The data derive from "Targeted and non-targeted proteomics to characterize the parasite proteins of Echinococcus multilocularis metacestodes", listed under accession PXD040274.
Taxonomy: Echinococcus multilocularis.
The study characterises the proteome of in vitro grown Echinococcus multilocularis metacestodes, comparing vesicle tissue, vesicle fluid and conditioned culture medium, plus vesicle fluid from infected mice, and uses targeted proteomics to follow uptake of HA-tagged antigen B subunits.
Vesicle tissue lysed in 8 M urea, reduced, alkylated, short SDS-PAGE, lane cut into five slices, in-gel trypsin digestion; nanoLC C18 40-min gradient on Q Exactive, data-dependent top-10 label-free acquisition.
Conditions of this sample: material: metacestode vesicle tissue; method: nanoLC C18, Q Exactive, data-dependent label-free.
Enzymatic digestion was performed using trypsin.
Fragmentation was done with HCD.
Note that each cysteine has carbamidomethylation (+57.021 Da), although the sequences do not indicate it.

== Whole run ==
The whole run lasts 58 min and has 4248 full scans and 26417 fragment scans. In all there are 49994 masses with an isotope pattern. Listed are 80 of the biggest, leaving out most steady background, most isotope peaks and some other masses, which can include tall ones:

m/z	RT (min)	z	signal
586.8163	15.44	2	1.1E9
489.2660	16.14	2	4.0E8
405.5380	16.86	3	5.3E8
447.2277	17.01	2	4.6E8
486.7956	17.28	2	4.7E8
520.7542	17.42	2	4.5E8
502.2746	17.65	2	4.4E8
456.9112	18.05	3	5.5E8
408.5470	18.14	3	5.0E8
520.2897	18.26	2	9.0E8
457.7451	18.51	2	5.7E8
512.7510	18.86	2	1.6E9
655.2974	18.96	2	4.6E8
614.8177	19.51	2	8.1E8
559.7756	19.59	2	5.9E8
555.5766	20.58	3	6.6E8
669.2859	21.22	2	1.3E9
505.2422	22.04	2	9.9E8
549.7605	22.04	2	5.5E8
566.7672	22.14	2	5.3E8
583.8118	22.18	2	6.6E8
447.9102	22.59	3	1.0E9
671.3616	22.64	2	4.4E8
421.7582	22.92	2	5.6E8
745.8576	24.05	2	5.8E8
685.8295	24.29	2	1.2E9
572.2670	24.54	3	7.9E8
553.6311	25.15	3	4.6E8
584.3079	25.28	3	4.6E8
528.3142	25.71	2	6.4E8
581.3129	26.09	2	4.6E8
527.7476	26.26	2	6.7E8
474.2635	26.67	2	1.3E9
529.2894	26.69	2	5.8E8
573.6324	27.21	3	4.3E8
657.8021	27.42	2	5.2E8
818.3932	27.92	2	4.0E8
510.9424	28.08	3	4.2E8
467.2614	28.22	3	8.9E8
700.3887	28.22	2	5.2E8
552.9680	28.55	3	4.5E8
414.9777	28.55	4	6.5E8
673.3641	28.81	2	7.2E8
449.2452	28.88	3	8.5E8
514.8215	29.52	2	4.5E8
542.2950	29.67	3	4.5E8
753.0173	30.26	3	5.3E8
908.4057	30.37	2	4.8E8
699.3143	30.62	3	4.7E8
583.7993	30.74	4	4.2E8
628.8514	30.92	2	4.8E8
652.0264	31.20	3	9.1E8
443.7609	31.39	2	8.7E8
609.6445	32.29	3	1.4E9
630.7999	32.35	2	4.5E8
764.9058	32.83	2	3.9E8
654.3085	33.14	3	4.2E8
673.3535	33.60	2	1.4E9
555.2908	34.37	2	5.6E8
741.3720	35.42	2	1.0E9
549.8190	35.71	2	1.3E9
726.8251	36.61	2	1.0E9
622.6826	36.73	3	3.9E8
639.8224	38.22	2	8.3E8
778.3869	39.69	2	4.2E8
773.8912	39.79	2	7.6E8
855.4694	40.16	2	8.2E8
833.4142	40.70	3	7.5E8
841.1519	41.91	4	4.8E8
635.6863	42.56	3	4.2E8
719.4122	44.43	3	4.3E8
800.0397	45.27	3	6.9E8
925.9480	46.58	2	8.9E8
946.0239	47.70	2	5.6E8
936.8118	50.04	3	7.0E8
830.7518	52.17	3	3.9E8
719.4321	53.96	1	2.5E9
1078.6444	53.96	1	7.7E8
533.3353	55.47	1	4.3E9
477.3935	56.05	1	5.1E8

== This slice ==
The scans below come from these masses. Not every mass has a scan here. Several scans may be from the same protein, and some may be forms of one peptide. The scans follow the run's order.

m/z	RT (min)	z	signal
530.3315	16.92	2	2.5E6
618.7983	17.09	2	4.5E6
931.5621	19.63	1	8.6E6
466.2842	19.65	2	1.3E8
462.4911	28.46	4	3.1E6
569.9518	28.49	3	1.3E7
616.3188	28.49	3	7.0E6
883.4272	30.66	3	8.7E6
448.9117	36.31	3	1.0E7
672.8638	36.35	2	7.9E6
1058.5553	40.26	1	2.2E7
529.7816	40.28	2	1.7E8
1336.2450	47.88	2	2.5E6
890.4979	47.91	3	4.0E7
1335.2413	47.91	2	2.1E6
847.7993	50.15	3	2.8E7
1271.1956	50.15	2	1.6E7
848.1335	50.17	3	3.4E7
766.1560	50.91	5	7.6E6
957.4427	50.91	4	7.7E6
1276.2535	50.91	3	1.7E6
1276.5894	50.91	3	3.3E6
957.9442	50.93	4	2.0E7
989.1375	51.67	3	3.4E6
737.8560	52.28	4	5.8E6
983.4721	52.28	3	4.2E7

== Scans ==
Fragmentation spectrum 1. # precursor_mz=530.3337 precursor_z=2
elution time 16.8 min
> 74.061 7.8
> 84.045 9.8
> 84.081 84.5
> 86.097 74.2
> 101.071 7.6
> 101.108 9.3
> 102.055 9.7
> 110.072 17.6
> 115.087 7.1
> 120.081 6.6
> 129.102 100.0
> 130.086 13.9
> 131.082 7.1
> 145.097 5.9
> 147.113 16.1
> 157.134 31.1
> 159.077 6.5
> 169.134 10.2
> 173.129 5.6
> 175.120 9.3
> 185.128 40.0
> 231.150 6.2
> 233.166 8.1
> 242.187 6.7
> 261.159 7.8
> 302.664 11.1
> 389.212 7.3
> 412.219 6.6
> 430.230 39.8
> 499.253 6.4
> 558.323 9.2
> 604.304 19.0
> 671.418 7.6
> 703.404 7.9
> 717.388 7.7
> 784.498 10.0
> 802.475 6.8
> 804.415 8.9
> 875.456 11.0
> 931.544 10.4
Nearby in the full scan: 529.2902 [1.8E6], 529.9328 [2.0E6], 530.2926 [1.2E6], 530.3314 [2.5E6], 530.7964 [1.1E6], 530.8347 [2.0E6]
Proposed sequence: KFIIKPADK, almost certain, 99%
Annotation: 84.08: immonium K-NH3; 86.10: immonium L/I; 101.11: a1; 120.08: immonium F; 129.10: y1-H2O; 130.09: y1-NH3; 147.11: y1; 412.22: y4-H2O; 430.23: y4; 558.32: y5; 671.42: y6; 784.50: y7; 931.54: y8

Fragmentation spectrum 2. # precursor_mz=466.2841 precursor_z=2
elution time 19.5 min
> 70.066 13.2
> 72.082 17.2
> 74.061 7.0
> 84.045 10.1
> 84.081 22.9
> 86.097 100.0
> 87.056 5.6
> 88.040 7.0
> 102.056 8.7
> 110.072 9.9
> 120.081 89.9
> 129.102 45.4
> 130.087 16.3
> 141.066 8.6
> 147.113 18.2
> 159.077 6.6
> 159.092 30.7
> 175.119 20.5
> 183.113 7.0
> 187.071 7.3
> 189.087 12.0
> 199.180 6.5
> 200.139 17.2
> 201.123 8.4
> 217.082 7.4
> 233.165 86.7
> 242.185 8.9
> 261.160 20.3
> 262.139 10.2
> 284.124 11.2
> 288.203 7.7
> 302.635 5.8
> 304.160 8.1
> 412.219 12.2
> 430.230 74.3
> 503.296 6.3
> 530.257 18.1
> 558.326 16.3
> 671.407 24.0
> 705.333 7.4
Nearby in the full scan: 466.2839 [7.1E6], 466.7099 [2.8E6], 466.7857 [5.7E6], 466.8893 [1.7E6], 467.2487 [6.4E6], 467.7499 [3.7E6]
Compared with scan 1, the neutral mass is about 128.10 Da lighter. The peaks in common include scan 1's y1, y4, y5 and y6.
Proposed sequence: FIIKPADK, almost certain, 99%
Annotation: 70.07: immonium P; 84.08: immonium K-NH3; 86.10: immonium L/I; 88.04: immonium D; 120.08: immonium F; 129.10: y1-H2O; 130.09: y1-NH3; 147.11: y1; 159.08: internal-AD-CO; 187.07: internal-AD; 233.17: a2; 242.19: internal-IK; 261.16: b2; 262.14: y2; 284.12: internal-PAD; 412.22: y4-H2O; 430.23: y4; 558.33: y5; 671.41: y6

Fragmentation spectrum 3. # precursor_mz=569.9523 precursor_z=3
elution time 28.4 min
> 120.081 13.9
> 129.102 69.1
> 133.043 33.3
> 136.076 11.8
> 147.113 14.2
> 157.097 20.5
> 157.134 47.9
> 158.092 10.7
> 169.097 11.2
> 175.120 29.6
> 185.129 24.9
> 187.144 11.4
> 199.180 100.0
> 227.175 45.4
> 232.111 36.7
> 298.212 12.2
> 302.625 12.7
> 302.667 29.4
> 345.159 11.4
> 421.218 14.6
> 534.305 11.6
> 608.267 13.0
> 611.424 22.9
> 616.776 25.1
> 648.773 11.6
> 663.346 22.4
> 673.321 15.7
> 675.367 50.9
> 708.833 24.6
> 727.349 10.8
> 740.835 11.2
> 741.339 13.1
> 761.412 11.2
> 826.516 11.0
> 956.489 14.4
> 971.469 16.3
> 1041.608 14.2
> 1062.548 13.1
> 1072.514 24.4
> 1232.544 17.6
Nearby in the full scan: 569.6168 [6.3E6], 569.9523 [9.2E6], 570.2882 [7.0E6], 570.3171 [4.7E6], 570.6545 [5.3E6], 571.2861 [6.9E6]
Proposed sequence: ILALCTGNHELYM(+15.99)R via the M+1 peak, more likely than not, 65%
Annotation: 133.04: immonium C(cam); 136.08: immonium Y; 158.09: y1-NH3; 175.12: y1; 199.18: a2; 227.18: b2; 298.21: b3; 345.16: internal-ALC; 421.22: y3-CH4SO; 534.31: y4-CH4SO; 616.78: y10-CH4SO 2+; 648.77: y10 2+; 663.35: y5-CH4SO; 708.83: y12-CH4SO 2+; 727.35: y5; 740.84: y12 2+; 741.34: y12 2+ 13C; 971.47: y8-CH4SO; 1072.51: y9-CH4SO; 1232.54: y10-CH4SO

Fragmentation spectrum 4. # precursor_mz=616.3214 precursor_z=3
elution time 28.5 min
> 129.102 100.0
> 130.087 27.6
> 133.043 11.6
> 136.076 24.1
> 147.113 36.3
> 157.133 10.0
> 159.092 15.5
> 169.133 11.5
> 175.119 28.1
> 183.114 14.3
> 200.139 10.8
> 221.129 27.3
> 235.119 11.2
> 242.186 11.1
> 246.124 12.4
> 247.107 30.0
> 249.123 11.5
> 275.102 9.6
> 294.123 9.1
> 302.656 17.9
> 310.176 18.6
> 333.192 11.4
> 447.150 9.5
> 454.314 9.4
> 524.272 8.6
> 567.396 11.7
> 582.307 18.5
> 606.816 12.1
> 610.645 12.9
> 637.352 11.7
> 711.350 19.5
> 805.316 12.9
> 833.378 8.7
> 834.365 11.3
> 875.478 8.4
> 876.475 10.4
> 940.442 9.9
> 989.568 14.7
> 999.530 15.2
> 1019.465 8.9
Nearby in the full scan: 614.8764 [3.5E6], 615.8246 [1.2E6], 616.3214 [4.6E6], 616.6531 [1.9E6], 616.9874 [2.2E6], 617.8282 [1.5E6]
Proposed sequence: RILALCTGNHELYMR, almost certain, 99%
Annotation: 133.04: immonium C(cam); 136.08: immonium Y; 175.12: y1; 235.12: y3 2+; 454.31: b4; 567.40: b5; 582.31: y4; 610.65: precursor-NH3 3+; 711.35: y5; 999.53: b9; 1019.47: y8

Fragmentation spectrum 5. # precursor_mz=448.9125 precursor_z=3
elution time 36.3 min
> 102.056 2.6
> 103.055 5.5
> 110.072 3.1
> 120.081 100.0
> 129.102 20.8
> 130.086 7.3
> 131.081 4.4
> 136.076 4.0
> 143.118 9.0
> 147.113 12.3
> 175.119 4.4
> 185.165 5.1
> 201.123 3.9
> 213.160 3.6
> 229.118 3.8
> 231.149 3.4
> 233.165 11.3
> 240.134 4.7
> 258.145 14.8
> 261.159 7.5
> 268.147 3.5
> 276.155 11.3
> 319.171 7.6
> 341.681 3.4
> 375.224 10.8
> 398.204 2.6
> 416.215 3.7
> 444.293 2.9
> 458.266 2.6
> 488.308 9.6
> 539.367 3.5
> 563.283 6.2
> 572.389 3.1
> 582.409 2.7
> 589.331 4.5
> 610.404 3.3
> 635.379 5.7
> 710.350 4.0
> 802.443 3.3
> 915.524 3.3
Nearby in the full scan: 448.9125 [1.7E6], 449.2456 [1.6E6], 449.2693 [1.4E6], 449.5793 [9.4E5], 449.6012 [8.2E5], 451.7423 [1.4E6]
Proposed sequence: SAKEFFFLVEK, almost certain, 99%
Annotation: 102.06: immonium E; 120.08: immonium F; 129.10: y1-H2O; 130.09: y1-NH3; 131.08: a2; 147.11: y1; 185.17: internal-LV-CO; 201.12: internal-VE-CO; 213.16: internal-LV; 229.12: internal-VE; 233.17: internal-FL-CO; 258.15: y2-H2O; 261.16: internal-FL; 276.16: y2; 375.22: y3; 398.20: b4-H2O; 416.22: b4; 488.31: y4; 563.28: b5; 635.38: y5; 710.35: b6
Likely interfering peptide: GLFIIDDKGVLR (3+, m/z 449.27): 175.12: y1; 444.29: y4; 572.39: y5; 802.44: y7; 915.52: y8

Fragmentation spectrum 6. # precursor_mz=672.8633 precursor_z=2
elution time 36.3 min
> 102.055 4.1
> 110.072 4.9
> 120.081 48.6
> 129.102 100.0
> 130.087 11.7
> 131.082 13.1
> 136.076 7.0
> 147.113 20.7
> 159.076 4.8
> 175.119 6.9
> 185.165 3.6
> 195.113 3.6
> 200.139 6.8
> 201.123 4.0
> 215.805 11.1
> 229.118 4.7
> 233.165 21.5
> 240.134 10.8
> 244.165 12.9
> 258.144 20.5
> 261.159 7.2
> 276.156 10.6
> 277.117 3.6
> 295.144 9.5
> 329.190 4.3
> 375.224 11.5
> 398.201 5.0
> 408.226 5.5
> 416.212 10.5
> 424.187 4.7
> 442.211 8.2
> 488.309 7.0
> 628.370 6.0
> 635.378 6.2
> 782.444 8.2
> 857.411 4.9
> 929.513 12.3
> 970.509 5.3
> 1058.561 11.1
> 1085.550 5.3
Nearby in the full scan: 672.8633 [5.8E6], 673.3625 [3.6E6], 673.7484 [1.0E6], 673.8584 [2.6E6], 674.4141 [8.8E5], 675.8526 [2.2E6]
Same neutral mass as scan 5, in a different charge state and at about the same time. Recurring here: that scan's b4, y1, y2, y3, y4 and y5.
Proposed sequence: SAKEFFFLVEK, almost certain, 99%
Annotation: 102.06: immonium E; 120.08: immonium F; 129.10: y1-H2O; 130.09: y1-NH3; 131.08: a2; 147.11: y1; 159.08: b2; 200.14: internal-AK; 201.12: internal-VE-CO; 229.12: internal-VE; 233.17: internal-FL-CO; 258.14: y2-H2O; 261.16: internal-FL; 276.16: y2; 277.12: internal-EF; 295.14: internal-FF; 375.22: y3; 398.20: b4-H2O; 408.23: internal-FFL; 416.21: b4; 424.19: internal-EFF; 442.21: internal-FFF; 488.31: y4; 635.38: y5; 782.44: y6; 857.41: b7; 929.51: y7; 970.51: b8; 1058.56: y8

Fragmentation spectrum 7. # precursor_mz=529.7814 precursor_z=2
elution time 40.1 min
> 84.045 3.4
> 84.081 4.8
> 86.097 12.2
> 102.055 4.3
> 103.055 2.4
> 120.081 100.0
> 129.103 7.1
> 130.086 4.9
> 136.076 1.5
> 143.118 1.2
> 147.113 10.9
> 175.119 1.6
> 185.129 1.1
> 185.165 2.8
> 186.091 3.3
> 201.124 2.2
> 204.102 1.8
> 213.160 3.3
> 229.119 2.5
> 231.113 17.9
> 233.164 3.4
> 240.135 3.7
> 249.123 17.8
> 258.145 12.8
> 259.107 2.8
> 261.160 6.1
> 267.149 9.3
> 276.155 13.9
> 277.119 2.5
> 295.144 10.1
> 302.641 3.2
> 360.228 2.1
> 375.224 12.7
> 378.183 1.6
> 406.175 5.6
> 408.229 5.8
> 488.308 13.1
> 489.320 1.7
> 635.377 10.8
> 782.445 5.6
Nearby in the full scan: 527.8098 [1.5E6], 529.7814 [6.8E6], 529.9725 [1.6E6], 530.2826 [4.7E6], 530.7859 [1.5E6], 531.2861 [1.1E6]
Against scan 6, this peptide measures about 286.16 Da lighter. Shared peaks include that scan's y1, y2, y3, y4, y5 and y6.
Proposed sequence: EFFFLVEK, almost certain, 99%
Annotation: 84.05: immonium E-H2O; 84.08: immonium K-NH3; 86.10: immonium L/I; 102.06: a1; 120.08: immonium F; 129.10: y1-H2O; 130.09: y1-NH3; 147.11: y1; 185.17: internal-LV-CO; 201.12: internal-VE-CO; 213.16: internal-LV; 229.12: internal-VE; 233.16: internal-FL-CO; 249.12: a2; 258.15: y2-H2O; 259.11: b2-H2O; 261.16: internal-FL; 267.15: internal-FF-CO; 276.16: y2; 277.12: b2; 295.14: internal-FF; 360.23: internal-FLV; 375.22: y3; 406.18: b3-H2O; 408.23: internal-FFL; 488.31: y4; 635.38: y5; 782.45: y6

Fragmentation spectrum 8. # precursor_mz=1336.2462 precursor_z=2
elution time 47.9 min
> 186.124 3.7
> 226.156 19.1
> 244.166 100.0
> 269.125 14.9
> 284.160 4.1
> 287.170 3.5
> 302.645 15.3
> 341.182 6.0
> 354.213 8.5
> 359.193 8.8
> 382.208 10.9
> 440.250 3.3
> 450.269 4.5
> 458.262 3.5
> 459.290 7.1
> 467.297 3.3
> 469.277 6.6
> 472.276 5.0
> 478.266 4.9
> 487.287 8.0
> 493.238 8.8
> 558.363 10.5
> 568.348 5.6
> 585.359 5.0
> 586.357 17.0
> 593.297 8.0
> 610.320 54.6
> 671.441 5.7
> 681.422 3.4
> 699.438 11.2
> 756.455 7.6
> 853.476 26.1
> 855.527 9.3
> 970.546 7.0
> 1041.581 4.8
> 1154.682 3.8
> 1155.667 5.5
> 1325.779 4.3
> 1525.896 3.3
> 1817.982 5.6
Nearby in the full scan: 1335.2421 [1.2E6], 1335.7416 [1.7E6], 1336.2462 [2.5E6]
Proposed sequence: KGTSLVLGVDALGLSIYEPGNLLDPK via the M+2 peak, almost certain, 99%
Annotation: 186.12: b2; 226.16: y2-H2O; 244.17: y2; 269.13: internal-PGN; 287.17: b3; 341.18: y3-H2O; 359.19: y3; 382.21: internal-PGNL; 459.29: a5; 469.28: b5-H2O; 472.28: y4; 487.29: b5; 558.36: a6; 568.35: b6-H2O; 585.36: y5; 586.36: b6; 610.32: internal-PGNLLD; 671.44: a7; 681.42: b7-H2O; 699.44: b7; 756.46: b8; 853.48: y8; 855.53: b9; 970.55: b10; 1041.58: b11; 1154.68: b12

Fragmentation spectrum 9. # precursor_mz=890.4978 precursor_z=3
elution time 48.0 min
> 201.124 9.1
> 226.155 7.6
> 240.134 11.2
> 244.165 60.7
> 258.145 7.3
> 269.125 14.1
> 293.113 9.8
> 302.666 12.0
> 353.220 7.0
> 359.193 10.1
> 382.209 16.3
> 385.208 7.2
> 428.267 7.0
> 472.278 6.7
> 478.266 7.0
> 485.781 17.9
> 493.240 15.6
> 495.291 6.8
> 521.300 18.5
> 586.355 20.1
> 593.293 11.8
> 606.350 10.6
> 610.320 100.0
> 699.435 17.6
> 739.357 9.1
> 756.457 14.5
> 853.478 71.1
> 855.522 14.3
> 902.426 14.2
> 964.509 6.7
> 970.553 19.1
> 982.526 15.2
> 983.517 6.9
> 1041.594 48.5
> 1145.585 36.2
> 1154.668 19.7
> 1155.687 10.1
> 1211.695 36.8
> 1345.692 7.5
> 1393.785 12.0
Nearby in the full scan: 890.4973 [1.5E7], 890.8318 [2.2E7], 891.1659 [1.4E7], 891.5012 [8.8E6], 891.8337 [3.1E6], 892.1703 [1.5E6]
Proposed sequence: KGTSLVLGVDALGLSIYEPGNLLDPK, almost certain, 99%
Annotation: 201.12: internal-SL; 226.16: y2-H2O; 240.13: internal-GLS-H2O; 244.17: y2; 258.15: internal-GLS; 269.13: internal-PGN; 293.11: internal-YE; 359.19: y3; 382.21: internal-PGNL; 385.21: internal-LGVD; 428.27: b9 2+; 472.28: y4; 485.78: b10 2+; 495.29: internal-PGNLL; 521.30: b11 2+; 586.36: b6; 606.35: b13 2+; 610.32: internal-PGNLLD; 699.44: b7; 756.46: b8; 853.48: y8; 855.52: b9; 964.51: y9-H2O; 970.55: b10; 982.53: y9; 1041.59: b11; 1145.59: y10; 1154.67: b12; 1211.70: b13; 1345.69: y12; 1393.79: b15-H2O

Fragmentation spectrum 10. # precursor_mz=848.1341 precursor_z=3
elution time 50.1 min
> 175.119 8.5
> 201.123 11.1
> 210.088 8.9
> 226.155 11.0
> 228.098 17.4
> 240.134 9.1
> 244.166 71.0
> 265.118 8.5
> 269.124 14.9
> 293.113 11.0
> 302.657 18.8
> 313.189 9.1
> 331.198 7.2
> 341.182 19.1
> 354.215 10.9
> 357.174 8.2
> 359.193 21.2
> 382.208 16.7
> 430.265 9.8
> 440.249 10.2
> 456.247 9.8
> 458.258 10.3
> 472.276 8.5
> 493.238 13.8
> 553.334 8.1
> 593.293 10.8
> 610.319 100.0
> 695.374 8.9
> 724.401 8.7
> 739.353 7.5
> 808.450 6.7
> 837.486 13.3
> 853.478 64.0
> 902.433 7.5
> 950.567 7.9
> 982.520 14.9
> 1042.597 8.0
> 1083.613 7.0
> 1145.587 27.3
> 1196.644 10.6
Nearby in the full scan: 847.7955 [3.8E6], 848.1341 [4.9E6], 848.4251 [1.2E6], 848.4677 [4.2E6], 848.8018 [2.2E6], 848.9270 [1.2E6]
Proposed sequence: GTSLVLGVDALGLSIYEPGNLLDPK via the M+1 peak, highly likely, 90%
Annotation: 201.12: internal-SL; 226.16: y2-H2O; 228.10: b3-H2O; 244.17: y2; 265.12: internal-YE-CO; 269.12: internal-PGN; 293.11: internal-YE; 331.20: a4; 341.18: b4-H2O; 357.17: internal-DALG; 359.19: b4; 382.21: internal-PGNL; 430.27: a5; 440.25: b5-H2O; 456.25: internal-NLLD; 458.26: b5; 472.28: y4; 553.33: b6-H2O; 610.32: internal-PGNLLD; 853.48: y8; 982.52: y9; 1083.61: b12; 1145.59: y10

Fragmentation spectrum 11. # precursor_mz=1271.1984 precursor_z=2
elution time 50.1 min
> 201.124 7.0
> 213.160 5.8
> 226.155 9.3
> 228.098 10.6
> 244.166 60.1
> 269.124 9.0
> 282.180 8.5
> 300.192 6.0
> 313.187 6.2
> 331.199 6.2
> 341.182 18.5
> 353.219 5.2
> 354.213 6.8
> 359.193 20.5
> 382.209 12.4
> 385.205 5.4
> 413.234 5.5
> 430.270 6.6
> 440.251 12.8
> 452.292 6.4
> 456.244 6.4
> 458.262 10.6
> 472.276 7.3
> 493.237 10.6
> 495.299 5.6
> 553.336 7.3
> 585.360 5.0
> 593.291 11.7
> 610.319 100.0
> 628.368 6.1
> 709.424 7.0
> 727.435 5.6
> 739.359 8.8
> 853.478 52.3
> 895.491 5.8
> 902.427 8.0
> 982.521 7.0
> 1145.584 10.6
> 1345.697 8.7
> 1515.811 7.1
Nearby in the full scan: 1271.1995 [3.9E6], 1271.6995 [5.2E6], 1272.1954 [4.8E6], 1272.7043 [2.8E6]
Compared with scan 9, the neutral mass is about 128.09 Da lighter. The peaks in common include scan 9's y2, y4, y8, y9, y10 and y12. Moved by the same mass: that scan's b6 to 458.26 (b5 here), b8 to 628.37 (b7 here), b9 to 727.44 (b8 here).
Proposed sequence: GTSLVLGVDALGLSIYEPGNLLDPK, almost certain, 99%
Annotation: 201.12: internal-SL; 213.16: internal-LV; 226.16: y2-H2O; 228.10: b3-H2O; 244.17: y2; 269.12: internal-PGN; 282.18: internal-SLV-H2O; 300.19: internal-SLV; 331.20: a4; 341.18: b4-H2O; 359.19: b4; 382.21: internal-PGNL; 440.25: b5-H2O; 456.24: internal-NLLD; 458.26: b5; 472.28: y4; 553.34: b6-H2O; 585.36: y5; 610.32: internal-PGNLLD; 628.37: b7; 709.42: b8-H2O; 727.44: b8; 853.48: y8; 895.49: b10-H2O; 982.52: y9; 1145.58: y10; 1345.70: y12; 1515.81: y14

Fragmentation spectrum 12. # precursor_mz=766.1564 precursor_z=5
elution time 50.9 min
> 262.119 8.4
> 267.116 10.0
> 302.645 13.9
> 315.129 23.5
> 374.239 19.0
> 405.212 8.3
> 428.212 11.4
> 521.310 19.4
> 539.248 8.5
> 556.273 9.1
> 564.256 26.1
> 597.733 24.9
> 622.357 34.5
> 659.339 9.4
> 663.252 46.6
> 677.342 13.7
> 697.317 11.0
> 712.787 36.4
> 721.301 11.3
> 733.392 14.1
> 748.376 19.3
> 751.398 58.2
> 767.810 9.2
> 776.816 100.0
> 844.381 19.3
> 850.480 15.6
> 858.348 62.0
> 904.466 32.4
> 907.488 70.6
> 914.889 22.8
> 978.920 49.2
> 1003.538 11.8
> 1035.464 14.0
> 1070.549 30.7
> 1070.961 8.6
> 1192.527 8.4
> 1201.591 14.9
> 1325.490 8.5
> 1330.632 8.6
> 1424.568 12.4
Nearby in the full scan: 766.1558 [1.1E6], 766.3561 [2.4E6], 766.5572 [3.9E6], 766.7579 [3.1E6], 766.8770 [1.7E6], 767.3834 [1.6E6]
Proposed sequence: DHHDMSREDAMVQYLQIAQDLEMYGVETFNIK, almost certain, 99%
Annotation: 262.12: internal-FN; 315.13: internal-AQD; 374.24: y3; 405.21: internal-QYL; 428.21: internal-IAQD; 521.31: y4; 597.73: b10 2+; 622.36: y5; 663.25: b11 2+; 712.79: b12 2+; 733.39: y6-H2O; 751.40: y6; 767.81: b13-H2O 2+; 776.82: b13 2+; 858.35: b14 2+; 907.49: y8; 914.89: b15 2+; 978.92: b16 2+; 1035.46: b17 2+; 1070.55: y9; 1192.53: b20 2+; 1201.59: y10; 1325.49: b11; 1330.63: y11; 1424.57: b12

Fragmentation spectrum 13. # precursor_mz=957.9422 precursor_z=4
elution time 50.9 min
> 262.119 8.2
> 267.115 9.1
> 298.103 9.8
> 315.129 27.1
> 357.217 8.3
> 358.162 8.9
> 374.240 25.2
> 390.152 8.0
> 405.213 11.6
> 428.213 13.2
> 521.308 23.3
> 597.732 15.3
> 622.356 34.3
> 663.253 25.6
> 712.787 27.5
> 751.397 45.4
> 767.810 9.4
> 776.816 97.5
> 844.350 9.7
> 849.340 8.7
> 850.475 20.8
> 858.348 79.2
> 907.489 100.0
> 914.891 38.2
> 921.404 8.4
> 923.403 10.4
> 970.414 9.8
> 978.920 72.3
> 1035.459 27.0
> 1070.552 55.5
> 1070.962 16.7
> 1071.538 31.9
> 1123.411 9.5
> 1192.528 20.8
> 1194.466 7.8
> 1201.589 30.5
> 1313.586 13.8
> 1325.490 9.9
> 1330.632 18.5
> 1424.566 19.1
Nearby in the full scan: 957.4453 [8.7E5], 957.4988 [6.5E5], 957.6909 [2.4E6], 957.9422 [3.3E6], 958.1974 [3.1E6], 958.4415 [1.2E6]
Proposed sequence: DHHDMSREDAMVQYLQIAQDLEMYGVETFNIK via the M+2 peak, almost certain, 99%
Annotation: 262.12: internal-FN; 315.13: internal-AQD; 358.16: internal-DLE; 374.24: y3; 390.15: b3; 405.21: internal-QYL; 428.21: internal-IAQD; 521.31: y4; 597.73: b10 2+; 622.36: y5; 663.25: b11 2+; 712.79: b12 2+; 751.40: y6; 767.81: b13-H2O 2+; 776.82: b13 2+; 849.34: b14-H2O 2+; 858.35: b14 2+; 907.49: y8; 914.89: b15 2+; 970.41: b16-NH3 2+; 978.92: b16 2+; 1035.46: b17 2+; 1070.55: y9; 1123.41: b9; 1192.53: b20 2+; 1194.47: b10; 1201.59: y10; 1313.59: b22 2+; 1325.49: b11; 1330.63: y11; 1424.57: b12

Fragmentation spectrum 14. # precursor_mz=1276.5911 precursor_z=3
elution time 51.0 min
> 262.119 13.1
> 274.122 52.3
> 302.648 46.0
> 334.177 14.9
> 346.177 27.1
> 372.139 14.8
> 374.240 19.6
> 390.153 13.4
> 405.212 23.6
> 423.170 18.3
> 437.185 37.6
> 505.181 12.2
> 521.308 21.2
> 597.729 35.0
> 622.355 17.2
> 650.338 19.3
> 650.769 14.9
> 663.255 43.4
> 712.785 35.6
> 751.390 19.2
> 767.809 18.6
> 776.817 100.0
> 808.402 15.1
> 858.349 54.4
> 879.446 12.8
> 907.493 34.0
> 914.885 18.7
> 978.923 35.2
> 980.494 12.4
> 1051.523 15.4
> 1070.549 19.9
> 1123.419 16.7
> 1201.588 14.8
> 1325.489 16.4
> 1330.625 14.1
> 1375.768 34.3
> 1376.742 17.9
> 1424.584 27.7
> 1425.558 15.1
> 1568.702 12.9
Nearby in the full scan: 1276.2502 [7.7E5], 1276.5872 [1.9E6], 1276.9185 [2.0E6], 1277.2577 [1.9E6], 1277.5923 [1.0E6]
Proposed sequence: DHHDMSREDAMVQYLQIAQDLEMYGVETFNIK via the M+1 peak, almost certain, 98%
Annotation: 262.12: internal-FN; 372.14: b3-H2O; 374.24: y3; 390.15: b3; 405.21: internal-QYL; 505.18: b4; 521.31: y4; 597.73: b10 2+; 622.36: y5; 663.26: b11 2+; 712.79: b12 2+; 751.39: y6; 767.81: b13-H2O 2+; 776.82: b13 2+; 858.35: b14 2+; 907.49: y8; 914.89: b15 2+; 978.92: b16 2+; 1070.55: y9; 1123.42: b9; 1201.59: y10; 1325.49: b11; 1330.63: y11; 1424.58: b12

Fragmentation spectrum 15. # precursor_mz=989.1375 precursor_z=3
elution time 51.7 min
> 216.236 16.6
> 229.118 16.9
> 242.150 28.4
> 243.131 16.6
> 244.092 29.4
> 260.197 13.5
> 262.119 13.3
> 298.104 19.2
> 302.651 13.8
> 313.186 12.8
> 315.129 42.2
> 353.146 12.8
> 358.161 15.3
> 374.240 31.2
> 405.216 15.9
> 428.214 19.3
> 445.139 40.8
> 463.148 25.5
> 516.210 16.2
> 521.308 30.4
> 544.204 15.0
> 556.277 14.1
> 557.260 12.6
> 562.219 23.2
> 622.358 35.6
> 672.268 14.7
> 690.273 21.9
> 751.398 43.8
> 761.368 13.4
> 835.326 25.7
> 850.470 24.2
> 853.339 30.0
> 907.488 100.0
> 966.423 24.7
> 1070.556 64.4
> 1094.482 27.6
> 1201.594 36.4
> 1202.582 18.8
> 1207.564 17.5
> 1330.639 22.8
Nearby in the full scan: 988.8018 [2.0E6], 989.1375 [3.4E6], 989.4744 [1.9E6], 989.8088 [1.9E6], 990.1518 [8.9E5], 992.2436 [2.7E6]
Proposed sequence: EDAM(+15.99)VQYLQIAQDLEMYGVETFNIK via the M+1 peak, highly likely, 95%
Annotation: 229.12: internal-DL; 242.15: internal-LQ; 243.13: internal-LE; 244.09: internal-QD; 260.20: y2; 262.12: internal-FN; 298.10: b3-H2O; 313.19: internal-QIA; 315.13: internal-AQD; 358.16: internal-DLE; 374.24: y3; 405.22: internal-QYL; 428.21: internal-IAQD; 445.14: b4-H2O; 463.15: b4; 521.31: y4; 544.20: b5-H2O; 562.22: b5; 622.36: y5; 672.27: b6-H2O; 690.27: b6; 751.40: y6; 835.33: b7-H2O; 850.47: y7; 853.34: b7; 907.49: y8; 966.42: b8; 1070.56: y9; 1094.48: b9; 1201.59: y10; 1207.56: b10; 1330.64: y11

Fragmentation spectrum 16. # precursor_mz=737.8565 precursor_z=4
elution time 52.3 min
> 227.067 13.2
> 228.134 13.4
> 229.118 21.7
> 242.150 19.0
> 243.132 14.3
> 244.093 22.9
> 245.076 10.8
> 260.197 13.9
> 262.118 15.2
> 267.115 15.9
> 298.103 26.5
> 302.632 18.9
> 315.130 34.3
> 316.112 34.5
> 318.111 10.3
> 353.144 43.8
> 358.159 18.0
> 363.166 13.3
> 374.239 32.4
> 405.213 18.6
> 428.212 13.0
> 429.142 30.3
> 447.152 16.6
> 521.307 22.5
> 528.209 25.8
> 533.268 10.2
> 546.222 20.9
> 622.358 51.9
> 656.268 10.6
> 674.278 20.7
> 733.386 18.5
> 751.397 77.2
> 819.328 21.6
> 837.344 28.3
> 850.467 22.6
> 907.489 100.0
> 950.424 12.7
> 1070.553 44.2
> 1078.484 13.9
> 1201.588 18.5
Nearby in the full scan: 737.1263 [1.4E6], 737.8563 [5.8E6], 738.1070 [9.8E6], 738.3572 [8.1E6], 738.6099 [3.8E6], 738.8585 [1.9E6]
Against scan 12, the neutral mass is about 878.35 Da lighter. Shared peaks include scan 12's y3, y4, y5, y6, y8, y9 and y10. Shifted by that mass: scan 12's b11 to 447.15 (b4 here), b12 to 546.22 (b5 here).
Proposed sequence: EDAMVQYLQIAQDLEMYGVETFNIK, almost certain, 99%
Annotation: 227.07: b2-H2O; 228.13: internal-VQ; 229.12: internal-DL; 242.15: internal-LQ; 243.13: internal-LE; 244.09: internal-QD; 245.08: b2; 260.20: y2; 262.12: internal-FN; 298.10: b3-H2O; 315.13: internal-AQD; 316.11: b3; 318.11: internal-DAM; 358.16: internal-DLE; 363.17: internal-TFN; 374.24: y3; 405.21: internal-QYL; 428.21: internal-IAQD; 429.14: b4-H2O; 447.15: b4; 521.31: y4; 528.21: b5-H2O; 533.27: internal-QYLQ; 546.22: b5; 622.36: y5; 656.27: b6-H2O; 674.28: b6; 733.39: y6-H2O; 751.40: y6; 819.33: b7-H2O; 837.34: b7; 850.47: y7; 907.49: y8; 950.42: b8; 1070.55: y9; 1078.48: b9; 1201.59: y10

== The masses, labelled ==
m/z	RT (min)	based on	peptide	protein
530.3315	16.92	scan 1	KFIIKPADK	elp
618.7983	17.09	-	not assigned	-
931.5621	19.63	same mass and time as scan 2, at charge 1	FIIKPADK	elp
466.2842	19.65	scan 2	FIIKPADK	elp
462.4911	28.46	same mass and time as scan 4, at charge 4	RILALCTGNHELYMR	elp
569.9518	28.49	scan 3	ILALCTGNHELYM(+15.99)R via the M+1 peak (uncertain)	elp, if the peptide is right
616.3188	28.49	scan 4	RILALCTGNHELYMR	elp
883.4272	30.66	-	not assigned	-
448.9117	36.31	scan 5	SAKEFFFLVEK	elp
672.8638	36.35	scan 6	SAKEFFFLVEK	elp
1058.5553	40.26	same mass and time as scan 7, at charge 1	EFFFLVEK	elp
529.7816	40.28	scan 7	EFFFLVEK	elp
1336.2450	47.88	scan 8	KGTSLVLGVDALGLSIYEPGNLLDPK via the M+2 peak	elp
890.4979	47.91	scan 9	KGTSLVLGVDALGLSIYEPGNLLDPK	elp
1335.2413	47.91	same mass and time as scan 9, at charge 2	KGTSLVLGVDALGLSIYEPGNLLDPK	elp
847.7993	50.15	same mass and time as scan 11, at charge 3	GTSLVLGVDALGLSIYEPGNLLDPK	elp
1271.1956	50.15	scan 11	GTSLVLGVDALGLSIYEPGNLLDPK	elp
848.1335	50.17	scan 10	GTSLVLGVDALGLSIYEPGNLLDPK via the M+1 peak	elp
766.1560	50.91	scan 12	DHHDMSREDAMVQYLQIAQDLEMYGVETFNIK	elp
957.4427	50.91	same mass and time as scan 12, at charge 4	DHHDMSREDAMVQYLQIAQDLEMYGVETFNIK	elp
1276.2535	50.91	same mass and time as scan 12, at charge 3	DHHDMSREDAMVQYLQIAQDLEMYGVETFNIK	elp
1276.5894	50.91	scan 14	DHHDMSREDAMVQYLQIAQDLEMYGVETFNIK via the M+1 peak	elp
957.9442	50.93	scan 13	DHHDMSREDAMVQYLQIAQDLEMYGVETFNIK via the M+2 peak	elp
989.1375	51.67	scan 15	EDAM(+15.99)VQYLQIAQDLEMYGVETFNIK via the M+1 peak	elp
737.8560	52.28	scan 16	EDAMVQYLQIAQDLEMYGVETFNIK	elp
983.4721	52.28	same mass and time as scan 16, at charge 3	EDAMVQYLQIAQDLEMYGVETFNIK	elp

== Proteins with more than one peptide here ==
- Scans 1, 2, 4, 5, 6, 7, 8, 9, 10, 11, 12, 13, 14, 15 and 16: 9 peptides of Antigen II/3 (elp, Q05768). These scans cover residues 180-211, 214-239, 256-275 and 281-295 of its 559 residues. Scan 3 may belong here too.